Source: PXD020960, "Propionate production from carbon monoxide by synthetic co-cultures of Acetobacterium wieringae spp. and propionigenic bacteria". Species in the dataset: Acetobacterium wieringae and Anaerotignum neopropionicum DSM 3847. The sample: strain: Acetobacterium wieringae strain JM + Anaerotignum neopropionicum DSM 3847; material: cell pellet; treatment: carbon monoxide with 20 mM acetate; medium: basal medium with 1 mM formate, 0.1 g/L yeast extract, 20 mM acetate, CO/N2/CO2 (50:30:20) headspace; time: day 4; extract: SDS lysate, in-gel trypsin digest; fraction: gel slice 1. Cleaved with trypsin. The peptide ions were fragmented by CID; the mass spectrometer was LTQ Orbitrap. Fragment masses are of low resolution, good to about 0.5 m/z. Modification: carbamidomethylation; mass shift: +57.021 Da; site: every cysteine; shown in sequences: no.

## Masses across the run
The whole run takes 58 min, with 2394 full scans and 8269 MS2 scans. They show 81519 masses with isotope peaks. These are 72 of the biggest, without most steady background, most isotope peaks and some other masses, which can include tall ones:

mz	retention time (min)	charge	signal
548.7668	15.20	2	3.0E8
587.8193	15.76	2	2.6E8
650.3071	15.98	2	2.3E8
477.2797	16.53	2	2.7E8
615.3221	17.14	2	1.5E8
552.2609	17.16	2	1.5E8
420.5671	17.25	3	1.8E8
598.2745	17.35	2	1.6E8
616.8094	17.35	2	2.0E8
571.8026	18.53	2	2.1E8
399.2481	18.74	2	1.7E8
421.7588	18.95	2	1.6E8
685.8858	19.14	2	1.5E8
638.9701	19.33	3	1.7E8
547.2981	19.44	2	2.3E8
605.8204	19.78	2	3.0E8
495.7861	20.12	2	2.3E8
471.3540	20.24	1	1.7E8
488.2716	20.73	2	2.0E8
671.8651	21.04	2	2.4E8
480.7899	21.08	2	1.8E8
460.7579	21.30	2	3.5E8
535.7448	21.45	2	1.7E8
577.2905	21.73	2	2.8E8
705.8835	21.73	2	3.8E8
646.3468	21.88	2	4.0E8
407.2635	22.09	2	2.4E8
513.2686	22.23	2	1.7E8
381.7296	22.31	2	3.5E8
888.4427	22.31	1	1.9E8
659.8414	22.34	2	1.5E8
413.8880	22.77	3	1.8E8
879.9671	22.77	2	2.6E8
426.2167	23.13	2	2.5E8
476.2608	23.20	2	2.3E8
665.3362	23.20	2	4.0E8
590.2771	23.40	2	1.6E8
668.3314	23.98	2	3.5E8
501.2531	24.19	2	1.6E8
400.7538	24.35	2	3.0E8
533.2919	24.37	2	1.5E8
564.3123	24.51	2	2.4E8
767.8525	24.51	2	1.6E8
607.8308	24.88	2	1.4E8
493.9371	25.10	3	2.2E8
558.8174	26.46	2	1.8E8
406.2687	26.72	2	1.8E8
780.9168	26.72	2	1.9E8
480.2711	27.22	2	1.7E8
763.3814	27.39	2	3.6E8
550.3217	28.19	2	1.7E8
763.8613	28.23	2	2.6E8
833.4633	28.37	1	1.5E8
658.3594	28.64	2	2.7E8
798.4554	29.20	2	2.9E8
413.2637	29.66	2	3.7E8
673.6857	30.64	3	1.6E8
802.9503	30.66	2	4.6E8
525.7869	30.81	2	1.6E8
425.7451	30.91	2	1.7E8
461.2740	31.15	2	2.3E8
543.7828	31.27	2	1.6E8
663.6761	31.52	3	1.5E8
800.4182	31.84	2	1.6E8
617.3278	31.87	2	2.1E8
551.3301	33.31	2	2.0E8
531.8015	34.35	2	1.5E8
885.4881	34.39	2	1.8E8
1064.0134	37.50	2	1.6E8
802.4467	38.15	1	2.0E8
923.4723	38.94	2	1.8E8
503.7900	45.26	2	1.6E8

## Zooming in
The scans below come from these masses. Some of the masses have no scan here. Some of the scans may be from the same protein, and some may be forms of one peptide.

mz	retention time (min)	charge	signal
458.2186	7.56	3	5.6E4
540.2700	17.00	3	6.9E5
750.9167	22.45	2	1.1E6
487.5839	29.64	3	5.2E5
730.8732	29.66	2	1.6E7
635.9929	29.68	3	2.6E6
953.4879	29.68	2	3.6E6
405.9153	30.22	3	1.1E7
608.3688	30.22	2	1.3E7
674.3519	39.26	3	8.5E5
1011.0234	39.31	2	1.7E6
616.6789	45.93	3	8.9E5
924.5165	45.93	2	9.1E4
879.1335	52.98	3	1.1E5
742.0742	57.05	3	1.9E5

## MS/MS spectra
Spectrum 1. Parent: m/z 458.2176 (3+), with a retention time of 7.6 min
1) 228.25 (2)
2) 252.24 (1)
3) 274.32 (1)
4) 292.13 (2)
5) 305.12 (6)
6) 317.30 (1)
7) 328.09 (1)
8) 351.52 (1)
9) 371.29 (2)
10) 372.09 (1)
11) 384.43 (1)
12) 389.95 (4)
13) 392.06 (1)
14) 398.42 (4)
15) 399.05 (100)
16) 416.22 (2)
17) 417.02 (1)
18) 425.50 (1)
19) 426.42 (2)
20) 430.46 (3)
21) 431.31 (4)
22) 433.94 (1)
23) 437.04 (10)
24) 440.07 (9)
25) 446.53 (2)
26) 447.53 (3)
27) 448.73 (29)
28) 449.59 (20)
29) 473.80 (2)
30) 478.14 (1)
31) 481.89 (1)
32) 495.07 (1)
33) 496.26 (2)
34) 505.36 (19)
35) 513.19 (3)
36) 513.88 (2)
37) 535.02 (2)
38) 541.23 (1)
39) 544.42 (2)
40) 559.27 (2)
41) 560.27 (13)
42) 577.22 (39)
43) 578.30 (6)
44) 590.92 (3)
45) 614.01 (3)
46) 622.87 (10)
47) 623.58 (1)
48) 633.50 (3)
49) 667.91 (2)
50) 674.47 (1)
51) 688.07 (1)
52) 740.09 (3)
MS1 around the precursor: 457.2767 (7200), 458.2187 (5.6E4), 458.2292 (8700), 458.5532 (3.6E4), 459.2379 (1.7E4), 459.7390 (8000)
Rank 1: KAM(ox)DDYKAETGK (confidence 0.99)
Protein: R-phenyllactate dehydratase beta subunit (fldC, A0A136WEH2, Anaerotignum neopropionicum)
Identified fragments: 305.12 [y3] | 505.36 [y5] | 633.50 [y6] | 399.05 [y7²⁺] | 622.87 [y11²⁺] | 577.22 [b5] | 740.09 [b6] | 559.27 [b5-H2O] | 560.27 [b5-NH3] | 578.30 [b5+i]

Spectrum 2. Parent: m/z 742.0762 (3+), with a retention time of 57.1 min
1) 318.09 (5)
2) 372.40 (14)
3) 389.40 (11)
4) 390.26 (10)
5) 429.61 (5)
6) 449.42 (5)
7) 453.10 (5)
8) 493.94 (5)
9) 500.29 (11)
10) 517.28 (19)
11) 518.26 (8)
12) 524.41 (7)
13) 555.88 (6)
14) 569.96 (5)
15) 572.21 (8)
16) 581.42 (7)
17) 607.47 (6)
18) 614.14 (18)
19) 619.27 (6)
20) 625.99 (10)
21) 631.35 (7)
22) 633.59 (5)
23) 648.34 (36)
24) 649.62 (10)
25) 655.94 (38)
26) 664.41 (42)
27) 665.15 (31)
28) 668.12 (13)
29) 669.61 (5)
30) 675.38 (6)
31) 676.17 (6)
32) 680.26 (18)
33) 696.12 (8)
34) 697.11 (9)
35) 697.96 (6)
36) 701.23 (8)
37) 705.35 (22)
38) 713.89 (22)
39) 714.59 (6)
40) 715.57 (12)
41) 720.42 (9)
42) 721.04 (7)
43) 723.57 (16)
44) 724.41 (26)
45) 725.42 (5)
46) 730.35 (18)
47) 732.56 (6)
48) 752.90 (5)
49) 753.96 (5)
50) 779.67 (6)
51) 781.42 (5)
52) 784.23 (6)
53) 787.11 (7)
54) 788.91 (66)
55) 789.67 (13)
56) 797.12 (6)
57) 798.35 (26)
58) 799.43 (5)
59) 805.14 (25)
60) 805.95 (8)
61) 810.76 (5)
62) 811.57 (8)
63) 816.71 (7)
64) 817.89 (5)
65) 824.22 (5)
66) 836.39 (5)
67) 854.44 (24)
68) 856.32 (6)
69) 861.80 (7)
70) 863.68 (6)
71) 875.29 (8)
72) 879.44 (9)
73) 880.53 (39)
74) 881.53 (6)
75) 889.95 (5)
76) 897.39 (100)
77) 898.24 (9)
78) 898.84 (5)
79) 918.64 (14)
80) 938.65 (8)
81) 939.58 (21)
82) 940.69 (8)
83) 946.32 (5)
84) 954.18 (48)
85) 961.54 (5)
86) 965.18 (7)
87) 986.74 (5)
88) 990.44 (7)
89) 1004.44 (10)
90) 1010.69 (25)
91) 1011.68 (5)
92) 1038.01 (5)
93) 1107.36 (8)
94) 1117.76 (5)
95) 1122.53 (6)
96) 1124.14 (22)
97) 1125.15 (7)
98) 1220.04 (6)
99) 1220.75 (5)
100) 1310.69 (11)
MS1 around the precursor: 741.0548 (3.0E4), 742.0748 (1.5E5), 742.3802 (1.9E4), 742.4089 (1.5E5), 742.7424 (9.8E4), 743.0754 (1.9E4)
Rank 1: ISNIQELVPLLEQVMQANGK (confidence 0.99)
Protein: Chaperonin GroEL (groL, A0A136WF42, Anaerotignum neopropionicum)
Identified fragments: 318.09 [y3] | 389.40 [y4] | 517.28 [y5] | 648.34 [y6] | 875.29 [y8] | 1004.44 [y9] | 664.41 [y12²⁺] | 713.89 [y13²⁺] | 798.35 [b7] | 897.39 [b8] | 1220.75 [b11] | 788.91 [b14²⁺] | 854.44 [b15²⁺] | 918.64 [b16²⁺] | 954.18 [b17²⁺] | 500.29 [y5-NH3] | 1310.69 [y12-NH3] | 781.42 [b7-NH3] | 879.44 [b8-H2O] | 880.53 [b8-NH3] | 730.35 [y7-NH3 or b13-H2O²⁺] | 518.26 [y5+i] | 799.43 [b7+i] | 881.53 [b8-NH3+i] | 898.24 [b8+i]

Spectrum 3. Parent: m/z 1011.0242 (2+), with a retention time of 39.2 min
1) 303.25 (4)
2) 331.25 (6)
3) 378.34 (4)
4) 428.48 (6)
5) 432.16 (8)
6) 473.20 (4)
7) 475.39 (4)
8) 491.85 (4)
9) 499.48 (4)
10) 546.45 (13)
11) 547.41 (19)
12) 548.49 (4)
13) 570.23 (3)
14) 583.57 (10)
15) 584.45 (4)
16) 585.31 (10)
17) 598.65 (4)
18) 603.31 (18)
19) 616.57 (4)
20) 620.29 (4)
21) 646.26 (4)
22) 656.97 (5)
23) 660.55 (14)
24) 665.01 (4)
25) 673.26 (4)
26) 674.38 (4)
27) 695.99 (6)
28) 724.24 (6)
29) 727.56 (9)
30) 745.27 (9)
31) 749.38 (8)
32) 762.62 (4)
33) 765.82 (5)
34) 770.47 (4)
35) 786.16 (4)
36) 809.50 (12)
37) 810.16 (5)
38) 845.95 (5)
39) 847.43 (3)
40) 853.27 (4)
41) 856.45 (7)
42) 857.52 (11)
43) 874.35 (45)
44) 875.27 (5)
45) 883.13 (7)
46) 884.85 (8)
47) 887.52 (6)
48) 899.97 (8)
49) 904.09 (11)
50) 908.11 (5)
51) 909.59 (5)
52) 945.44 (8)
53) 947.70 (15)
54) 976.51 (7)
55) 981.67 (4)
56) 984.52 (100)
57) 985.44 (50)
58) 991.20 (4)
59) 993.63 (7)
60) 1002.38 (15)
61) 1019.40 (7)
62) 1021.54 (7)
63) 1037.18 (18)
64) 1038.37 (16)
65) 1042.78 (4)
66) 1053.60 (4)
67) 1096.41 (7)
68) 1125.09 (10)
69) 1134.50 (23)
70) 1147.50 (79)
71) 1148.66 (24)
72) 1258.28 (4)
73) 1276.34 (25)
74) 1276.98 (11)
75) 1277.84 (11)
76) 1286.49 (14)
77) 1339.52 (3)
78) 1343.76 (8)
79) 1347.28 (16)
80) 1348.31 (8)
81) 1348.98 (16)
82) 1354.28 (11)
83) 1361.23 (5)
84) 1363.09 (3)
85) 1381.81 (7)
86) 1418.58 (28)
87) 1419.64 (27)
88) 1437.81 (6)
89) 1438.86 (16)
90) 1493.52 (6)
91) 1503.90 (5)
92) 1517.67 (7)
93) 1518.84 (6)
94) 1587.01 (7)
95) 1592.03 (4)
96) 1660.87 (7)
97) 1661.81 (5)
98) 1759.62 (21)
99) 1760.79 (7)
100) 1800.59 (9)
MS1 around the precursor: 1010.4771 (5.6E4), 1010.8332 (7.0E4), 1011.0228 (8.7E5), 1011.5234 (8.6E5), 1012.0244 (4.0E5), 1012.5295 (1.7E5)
Rank 1: EFVQVAAEYPQVIDAVSR (confidence 0.99)
Protein: R-phenyllactate dehydratase beta subunit (fldC, A0A136WEH2, Anaerotignum neopropionicum)
Identified fragments: 432.16 [y4] | 547.41 [y5] | 660.55 [y6] | 887.52 [y8] | 984.52 [y9] | 1147.50 [y10] | 1276.34 [y11] | 1418.58 [y13] | 1517.67 [y14] | 603.31 [b5] | 745.27 [b7] | 874.35 [b8] | 1037.18 [b9] | 1134.50 [b10] | 1660.87 [b15] | 1759.62 [b16] | 585.31 [b5-H2O] | 856.45 [b8-H2O] | 1019.40 [b9-H2O] | 1343.76 [b12-H2O] | 646.26 [a6] | 548.49 [y5+i] | 875.27 [b8+i] | 985.44 [y9+i] | 1148.66 [y10+i] | 1419.64 [y13+i] | 1518.84 [y14+i] | 1661.81 [b15+i] | 1760.79 [b16+i]

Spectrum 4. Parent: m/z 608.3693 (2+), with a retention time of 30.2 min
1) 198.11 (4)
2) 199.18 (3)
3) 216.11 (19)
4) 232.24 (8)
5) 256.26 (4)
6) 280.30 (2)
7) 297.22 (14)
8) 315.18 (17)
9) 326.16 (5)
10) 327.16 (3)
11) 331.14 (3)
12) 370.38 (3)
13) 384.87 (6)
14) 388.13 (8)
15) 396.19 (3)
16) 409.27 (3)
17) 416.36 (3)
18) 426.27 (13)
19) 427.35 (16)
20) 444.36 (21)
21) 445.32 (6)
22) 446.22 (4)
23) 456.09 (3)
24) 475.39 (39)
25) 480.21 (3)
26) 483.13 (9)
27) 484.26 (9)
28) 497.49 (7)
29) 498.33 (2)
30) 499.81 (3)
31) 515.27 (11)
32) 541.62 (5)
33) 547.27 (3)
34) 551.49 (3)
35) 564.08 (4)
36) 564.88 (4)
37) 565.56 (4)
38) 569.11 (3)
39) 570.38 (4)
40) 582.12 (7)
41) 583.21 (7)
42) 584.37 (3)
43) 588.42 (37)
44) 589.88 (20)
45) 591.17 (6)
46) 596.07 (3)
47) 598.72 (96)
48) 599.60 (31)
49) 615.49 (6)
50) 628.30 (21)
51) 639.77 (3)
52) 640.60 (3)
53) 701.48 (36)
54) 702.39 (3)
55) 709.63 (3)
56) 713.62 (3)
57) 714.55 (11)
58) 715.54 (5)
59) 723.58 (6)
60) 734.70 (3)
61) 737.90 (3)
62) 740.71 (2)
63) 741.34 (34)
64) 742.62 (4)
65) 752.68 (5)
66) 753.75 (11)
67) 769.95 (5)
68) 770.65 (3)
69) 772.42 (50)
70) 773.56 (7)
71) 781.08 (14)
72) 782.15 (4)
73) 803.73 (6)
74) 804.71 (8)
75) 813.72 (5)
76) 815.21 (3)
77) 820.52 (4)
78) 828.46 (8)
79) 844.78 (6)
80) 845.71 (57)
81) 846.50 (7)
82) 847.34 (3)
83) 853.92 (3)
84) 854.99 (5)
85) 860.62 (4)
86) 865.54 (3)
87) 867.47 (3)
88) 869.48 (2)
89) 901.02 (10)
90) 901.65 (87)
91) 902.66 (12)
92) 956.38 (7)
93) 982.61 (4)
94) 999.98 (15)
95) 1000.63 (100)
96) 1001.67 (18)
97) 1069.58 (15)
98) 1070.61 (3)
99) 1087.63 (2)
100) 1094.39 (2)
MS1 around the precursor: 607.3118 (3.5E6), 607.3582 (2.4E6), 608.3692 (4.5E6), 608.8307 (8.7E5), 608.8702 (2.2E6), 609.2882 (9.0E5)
Rank 1: SKVEAILSQLK (confidence 0.99)
Protein: R-phenyllactate dehydratase beta subunit (fldC, A0A136WEH2, Anaerotignum neopropionicum)
Identified fragments: 388.13 [y3] | 475.39 [y4] | 588.42 [y5] | 701.48 [y6] | 772.42 [y7] | 901.65 [y8] | 1000.63 [y9] | 216.11 [b2] | 315.18 [b3] | 444.36 [b4] | 515.27 [b5] | 628.30 [b6] | 741.34 [b7] | 828.46 [b8] | 956.38 [b9] | 1069.58 [b10] | 570.38 [y5-H2O] | 982.61 [y9-H2O] | 198.11 [b2-H2O] | 297.22 [b3-H2O] | 426.27 [b4-H2O] | 427.35 [b4-NH3] | 445.32 [b4+i] | 702.39 [y6+i] | 773.56 [y7+i] | 902.66 [y8+i] | 1001.67 [y9+i] | 1070.61 [b10+i]

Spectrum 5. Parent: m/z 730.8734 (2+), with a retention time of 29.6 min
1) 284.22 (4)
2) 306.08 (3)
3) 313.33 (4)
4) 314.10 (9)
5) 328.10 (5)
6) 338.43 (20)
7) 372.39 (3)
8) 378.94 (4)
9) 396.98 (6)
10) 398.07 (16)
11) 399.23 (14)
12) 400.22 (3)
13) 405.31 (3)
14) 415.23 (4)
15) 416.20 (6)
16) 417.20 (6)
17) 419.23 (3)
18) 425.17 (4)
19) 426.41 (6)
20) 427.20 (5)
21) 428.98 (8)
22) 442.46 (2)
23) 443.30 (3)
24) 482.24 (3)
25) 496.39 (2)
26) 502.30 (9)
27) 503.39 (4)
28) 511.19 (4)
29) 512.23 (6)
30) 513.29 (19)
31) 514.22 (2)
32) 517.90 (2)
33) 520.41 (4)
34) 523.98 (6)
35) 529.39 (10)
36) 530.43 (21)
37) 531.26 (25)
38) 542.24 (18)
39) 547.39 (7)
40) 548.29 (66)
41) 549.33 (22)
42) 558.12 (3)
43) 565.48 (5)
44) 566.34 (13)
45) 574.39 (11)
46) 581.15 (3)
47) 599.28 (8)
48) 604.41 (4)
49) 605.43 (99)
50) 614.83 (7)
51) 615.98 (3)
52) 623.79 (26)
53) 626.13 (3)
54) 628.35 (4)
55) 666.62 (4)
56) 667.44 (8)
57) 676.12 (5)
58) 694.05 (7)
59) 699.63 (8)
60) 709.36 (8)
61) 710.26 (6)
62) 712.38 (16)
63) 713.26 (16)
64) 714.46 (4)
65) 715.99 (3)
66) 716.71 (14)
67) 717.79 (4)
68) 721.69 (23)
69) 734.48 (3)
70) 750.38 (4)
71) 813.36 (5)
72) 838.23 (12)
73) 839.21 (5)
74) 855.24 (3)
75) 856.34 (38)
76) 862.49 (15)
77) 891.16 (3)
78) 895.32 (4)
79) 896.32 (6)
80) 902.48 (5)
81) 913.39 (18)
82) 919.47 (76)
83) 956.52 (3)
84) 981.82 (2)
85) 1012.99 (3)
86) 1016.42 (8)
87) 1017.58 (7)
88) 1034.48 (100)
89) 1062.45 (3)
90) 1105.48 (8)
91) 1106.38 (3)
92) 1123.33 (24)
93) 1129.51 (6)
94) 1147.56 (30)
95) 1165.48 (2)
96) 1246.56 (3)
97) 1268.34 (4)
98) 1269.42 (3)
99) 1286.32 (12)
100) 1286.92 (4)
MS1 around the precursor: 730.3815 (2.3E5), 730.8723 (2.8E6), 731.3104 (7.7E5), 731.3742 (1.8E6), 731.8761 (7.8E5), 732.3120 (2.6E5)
Rank 1: VDVLDGQEGPLYR (confidence 0.99)
Protein: R-phenyllactate dehydratase beta subunit (fldC, A0A136WEH2, Anaerotignum neopropionicum)
Identified fragments: 548.29 [y4] | 605.43 [y5] | 862.49 [y7] | 919.47 [y8] | 1034.48 [y9] | 1147.56 [y10] | 574.39 [y10²⁺] | 1246.56 [y11] | 623.79 [y11²⁺] | 314.10 [b3] | 542.24 [b5] | 599.28 [b6] | 856.34 [b8] | 913.39 [b9] | 531.26 [y4-NH3] | 902.48 [y8-NH3] | 1016.42 [y9-H2O] | 1129.51 [y10-H2O] | 709.36 [b7-H2O] | 895.32 [b9-H2O] | 896.32 [b9-NH3] | 1105.48 [b11-H2O] | 721.69 [parent-H2O²⁺] | 549.33 [y4+i] | 1106.38 [b11-H2O+i]

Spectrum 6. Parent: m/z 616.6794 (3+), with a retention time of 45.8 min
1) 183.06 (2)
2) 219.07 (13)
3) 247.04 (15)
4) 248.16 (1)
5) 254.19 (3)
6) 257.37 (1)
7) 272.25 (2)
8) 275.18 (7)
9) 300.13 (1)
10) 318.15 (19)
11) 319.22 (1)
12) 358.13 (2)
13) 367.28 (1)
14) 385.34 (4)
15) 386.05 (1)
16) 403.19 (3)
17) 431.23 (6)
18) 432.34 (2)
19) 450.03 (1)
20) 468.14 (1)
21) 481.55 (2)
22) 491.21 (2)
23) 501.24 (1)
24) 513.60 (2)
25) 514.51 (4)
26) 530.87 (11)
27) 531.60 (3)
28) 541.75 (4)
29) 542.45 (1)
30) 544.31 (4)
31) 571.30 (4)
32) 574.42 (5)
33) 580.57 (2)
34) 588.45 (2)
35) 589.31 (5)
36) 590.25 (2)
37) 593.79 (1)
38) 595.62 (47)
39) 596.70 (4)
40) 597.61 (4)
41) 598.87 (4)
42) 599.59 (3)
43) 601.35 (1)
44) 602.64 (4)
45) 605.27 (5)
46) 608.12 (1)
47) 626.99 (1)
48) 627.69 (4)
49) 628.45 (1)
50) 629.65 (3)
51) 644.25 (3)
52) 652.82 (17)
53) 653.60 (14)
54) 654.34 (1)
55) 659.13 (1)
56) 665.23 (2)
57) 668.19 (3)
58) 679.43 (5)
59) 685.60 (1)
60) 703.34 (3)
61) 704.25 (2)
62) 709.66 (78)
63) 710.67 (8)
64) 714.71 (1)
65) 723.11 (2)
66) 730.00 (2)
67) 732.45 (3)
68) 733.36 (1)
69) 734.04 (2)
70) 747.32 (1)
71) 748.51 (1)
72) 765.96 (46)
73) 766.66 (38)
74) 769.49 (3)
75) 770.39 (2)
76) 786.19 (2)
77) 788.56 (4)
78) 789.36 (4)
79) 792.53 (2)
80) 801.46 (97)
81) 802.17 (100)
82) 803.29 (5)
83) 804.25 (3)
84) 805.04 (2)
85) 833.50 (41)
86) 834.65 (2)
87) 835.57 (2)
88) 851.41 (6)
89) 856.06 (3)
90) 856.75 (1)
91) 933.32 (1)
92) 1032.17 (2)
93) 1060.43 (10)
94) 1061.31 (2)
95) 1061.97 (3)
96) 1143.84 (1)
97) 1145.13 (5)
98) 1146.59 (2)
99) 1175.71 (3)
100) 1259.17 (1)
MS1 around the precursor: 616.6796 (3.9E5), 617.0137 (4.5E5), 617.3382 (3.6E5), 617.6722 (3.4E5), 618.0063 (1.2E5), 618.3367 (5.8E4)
Rank 1: M(ox)VAILEDPFILVTDKK (confidence 0.99)
Protein: Chaperonin GroEL (groL, A0A136WF42, Anaerotignum neopropionicum)
Identified fragments: 275.18 [y2] | 703.34 [y6] | 1060.43 [y9] | 530.87 [y9²⁺] | 1175.71 [y10] | 588.45 [y10²⁺] | 652.82 [y11²⁺] | 709.66 [y12²⁺] | 765.96 [y13²⁺] | 801.46 [y14²⁺] | 247.04 [b2] | 318.15 [b3] | 431.23 [b4] | 544.31 [b5] | 679.43 [b12²⁺] | 219.07 [a2] | 403.19 [a4] | 432.34 [b4+i] | 704.25 [y6+i] | 1061.31 [y9+i]

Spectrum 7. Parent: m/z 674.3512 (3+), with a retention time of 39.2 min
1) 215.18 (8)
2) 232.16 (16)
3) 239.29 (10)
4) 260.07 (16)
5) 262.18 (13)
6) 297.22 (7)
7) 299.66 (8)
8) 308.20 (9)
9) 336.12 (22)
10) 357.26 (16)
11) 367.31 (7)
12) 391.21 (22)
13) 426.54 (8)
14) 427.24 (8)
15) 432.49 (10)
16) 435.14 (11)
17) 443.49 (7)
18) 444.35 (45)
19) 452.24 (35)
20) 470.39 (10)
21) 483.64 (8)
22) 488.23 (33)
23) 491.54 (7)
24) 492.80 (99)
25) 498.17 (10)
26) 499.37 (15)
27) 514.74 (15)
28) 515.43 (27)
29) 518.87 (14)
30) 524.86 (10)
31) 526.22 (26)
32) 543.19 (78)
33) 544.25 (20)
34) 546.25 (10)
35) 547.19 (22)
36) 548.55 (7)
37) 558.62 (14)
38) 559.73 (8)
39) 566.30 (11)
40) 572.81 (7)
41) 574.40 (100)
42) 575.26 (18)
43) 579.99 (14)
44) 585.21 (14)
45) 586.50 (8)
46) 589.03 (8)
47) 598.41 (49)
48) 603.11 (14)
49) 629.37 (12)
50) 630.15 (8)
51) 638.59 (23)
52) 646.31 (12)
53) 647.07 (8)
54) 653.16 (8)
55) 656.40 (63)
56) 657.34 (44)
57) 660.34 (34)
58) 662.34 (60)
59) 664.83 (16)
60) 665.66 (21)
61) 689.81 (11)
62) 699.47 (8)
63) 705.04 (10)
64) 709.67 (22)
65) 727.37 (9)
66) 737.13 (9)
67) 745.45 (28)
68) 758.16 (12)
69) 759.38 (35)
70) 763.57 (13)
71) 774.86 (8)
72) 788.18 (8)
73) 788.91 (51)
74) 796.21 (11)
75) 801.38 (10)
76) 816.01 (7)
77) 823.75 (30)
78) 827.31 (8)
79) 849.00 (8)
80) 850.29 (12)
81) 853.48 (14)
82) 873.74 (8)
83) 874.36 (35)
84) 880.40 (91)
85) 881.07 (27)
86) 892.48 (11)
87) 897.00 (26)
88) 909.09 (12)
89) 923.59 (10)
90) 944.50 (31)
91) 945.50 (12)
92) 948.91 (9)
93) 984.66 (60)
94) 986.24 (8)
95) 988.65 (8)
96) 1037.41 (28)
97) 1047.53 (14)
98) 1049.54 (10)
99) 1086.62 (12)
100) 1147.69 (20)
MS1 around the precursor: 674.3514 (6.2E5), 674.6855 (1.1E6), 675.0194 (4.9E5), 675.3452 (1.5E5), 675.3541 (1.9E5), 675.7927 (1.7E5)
The same neutral mass as scan 3, at another charge and at about the same time. The peaks in common include scan 3's b7, b8, b9, y5 and y6.
Rank 1: EFVQVAAEYPQVIDAVSR (confidence 0.99)
Protein: R-phenyllactate dehydratase beta subunit (fldC, A0A136WEH2, Anaerotignum neopropionicum)
Identified fragments: 262.18 [y2] | 547.19 [y5] | 660.34 [y6] | 759.38 [y7] | 444.35 [y8²⁺] | 492.80 [y9²⁺] | 574.40 [y10²⁺] | 823.75 [y15²⁺] | 745.45 [b7] | 874.36 [b8] | 1037.41 [b9] | 880.40 [b16²⁺] | 483.64 [y9-H2O²⁺] | 727.37 [b7-H2O] | 646.31 [a6]

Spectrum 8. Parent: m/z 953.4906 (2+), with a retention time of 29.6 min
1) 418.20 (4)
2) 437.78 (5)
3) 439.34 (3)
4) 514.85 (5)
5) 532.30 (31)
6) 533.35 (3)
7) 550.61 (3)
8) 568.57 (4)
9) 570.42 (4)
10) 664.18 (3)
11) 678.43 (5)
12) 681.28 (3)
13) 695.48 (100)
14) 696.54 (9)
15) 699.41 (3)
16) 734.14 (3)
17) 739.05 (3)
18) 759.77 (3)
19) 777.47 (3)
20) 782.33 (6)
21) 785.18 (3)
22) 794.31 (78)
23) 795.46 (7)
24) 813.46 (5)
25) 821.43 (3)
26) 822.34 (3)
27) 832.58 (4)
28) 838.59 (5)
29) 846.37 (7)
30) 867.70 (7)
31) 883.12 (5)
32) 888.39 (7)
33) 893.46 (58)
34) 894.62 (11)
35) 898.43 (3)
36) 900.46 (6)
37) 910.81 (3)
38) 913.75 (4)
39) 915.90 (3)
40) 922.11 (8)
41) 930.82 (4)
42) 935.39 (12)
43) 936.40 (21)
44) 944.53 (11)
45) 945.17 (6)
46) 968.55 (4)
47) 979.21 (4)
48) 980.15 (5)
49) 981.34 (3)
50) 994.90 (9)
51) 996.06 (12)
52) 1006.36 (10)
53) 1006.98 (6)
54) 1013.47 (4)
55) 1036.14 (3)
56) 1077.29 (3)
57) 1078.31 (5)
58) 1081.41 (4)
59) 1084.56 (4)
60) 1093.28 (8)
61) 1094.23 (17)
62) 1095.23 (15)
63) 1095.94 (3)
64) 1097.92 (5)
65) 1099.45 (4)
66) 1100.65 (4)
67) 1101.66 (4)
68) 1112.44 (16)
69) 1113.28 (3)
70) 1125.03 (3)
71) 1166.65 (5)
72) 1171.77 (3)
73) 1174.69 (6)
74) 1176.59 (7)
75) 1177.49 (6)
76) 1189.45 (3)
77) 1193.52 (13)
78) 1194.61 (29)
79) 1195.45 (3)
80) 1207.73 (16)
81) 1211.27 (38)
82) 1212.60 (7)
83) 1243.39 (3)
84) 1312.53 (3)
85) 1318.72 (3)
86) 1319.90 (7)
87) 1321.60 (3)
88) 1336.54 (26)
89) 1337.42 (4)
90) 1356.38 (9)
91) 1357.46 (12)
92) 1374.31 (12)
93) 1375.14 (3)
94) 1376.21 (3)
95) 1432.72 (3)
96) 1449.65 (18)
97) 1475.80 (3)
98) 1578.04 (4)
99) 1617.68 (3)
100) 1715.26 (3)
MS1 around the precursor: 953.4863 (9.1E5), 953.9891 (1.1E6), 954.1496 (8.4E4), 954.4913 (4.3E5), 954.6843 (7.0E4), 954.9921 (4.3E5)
Rank 1: ITNGALENSIVVYNENR (confidence 0.99)
Protein: R-phenyllactate dehydratase beta subunit (fldC, A0A136WEH2, Anaerotignum neopropionicum)
Identified fragments: 418.20 [y3] | 532.30 [y4] | 695.48 [y5] | 794.31 [y6] | 893.46 [y7] | 1006.36 [y8] | 1207.73 [y10] | 1336.54 [y11] | 1449.65 [y12] | 570.42 [b6] | 699.41 [b7] | 813.46 [b8] | 900.46 [b9] | 1013.47 [b10] | 1112.44 [b11] | 1211.27 [b12] | 1617.68 [b15] | 1189.45 [y10-H2O] | 1432.72 [y12-NH3] | 681.28 [b7-H2O] | 1193.52 [b12-H2O] | 1194.61 [b12-NH3] | 1357.46 [b13-NH3] | 944.53 [parent-H2O²⁺] | 533.35 [y4+i] | 696.54 [y5+i] | 894.62 [y7+i] | 1113.28 [b11+i] | 1195.45 [b12-NH3+i] | 1337.42 [y11+i]

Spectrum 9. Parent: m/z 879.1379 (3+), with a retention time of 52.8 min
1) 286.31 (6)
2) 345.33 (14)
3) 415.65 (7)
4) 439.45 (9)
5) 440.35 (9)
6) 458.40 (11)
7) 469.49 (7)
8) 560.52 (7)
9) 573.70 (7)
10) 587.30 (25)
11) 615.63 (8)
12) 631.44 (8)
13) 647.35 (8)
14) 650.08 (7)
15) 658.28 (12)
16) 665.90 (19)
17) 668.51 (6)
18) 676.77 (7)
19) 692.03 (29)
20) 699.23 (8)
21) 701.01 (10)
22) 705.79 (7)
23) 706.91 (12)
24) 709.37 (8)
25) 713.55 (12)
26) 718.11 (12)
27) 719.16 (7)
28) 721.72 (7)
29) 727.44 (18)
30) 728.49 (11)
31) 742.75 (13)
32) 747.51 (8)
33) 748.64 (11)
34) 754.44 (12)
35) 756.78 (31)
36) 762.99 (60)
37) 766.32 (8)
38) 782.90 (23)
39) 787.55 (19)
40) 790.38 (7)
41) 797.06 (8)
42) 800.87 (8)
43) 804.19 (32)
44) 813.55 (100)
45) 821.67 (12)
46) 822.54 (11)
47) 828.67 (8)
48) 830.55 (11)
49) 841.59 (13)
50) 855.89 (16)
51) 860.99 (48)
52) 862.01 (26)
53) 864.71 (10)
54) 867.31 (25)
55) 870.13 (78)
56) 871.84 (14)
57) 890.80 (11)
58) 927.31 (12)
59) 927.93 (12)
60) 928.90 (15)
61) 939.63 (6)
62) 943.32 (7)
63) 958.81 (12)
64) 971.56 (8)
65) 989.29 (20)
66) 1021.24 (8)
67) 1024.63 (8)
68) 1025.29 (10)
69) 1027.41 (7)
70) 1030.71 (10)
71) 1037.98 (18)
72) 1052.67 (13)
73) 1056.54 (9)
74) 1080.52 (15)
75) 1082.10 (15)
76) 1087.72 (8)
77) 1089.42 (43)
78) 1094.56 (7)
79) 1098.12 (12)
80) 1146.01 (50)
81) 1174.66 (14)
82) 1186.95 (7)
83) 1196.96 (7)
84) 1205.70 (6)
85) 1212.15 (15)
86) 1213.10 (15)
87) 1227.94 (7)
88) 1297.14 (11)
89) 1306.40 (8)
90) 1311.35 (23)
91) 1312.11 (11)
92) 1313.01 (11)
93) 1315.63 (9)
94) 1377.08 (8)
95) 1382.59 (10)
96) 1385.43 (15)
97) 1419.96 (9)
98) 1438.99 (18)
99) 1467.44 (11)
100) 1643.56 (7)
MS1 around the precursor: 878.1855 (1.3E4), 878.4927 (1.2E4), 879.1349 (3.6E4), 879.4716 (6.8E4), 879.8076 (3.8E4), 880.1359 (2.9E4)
Rank 1: SALQNATSVASSFLTTEAVVAELPTK (confidence 0.90)
Protein: Chaperonin GroEL (groL, A0A136WF42, Anaerotignum neopropionicum)
Identified fragments: 345.33 [y3] | 458.40 [y4] | 587.30 [y5] | 658.28 [y6] | 927.31 [y9] | 1056.54 [y10] | 943.32 [b10] | 1030.71 [b11] | 790.38 [b16²⁺] | 890.80 [b18²⁺] | 1025.29 [b21²⁺] | 1089.42 [b22²⁺] | 1146.01 [b23²⁺] | 1080.52 [b22-H2O²⁺]

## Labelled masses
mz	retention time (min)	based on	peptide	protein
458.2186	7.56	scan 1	KAM(ox)DDYKAETGK	fldC
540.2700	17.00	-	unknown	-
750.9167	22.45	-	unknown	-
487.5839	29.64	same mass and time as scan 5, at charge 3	VDVLDGQEGPLYR	fldC
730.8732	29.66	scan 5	VDVLDGQEGPLYR	fldC
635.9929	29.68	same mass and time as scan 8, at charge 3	ITNGALENSIVVYNENR	fldC
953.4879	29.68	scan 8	ITNGALENSIVVYNENR	fldC
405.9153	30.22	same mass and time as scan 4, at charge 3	SKVEAILSQLK	fldC
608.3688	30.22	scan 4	SKVEAILSQLK	fldC
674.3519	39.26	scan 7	EFVQVAAEYPQVIDAVSR	fldC
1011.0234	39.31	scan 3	EFVQVAAEYPQVIDAVSR	fldC
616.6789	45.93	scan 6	M(ox)VAILEDPFILVTDKK	groL
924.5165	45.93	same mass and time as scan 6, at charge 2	M(ox)VAILEDPFILVTDKK	groL
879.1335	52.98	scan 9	SALQNATSVASSFLTTEAVVAELPTK	groL
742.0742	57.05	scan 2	ISNIQELVPLLEQVMQANGK	groL

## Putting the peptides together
- Scans 1, 3, 4, 5, 7 and 8: 5 peptides of R-phenyllactate dehydratase beta subunit (fldC, A0A136WEH2, Anaerotignum neopropionicum). These scans cover residues 2-12, 20-31, 156-172, 177-194 and 270-282 of its 374 residues.
- Scans 2, 6 and 9: 3 peptides of Chaperonin GroEL (groL, A0A136WF42, Anaerotignum neopropionicum). These scans cover residues 209-244 and 501-526 of its 542 residues.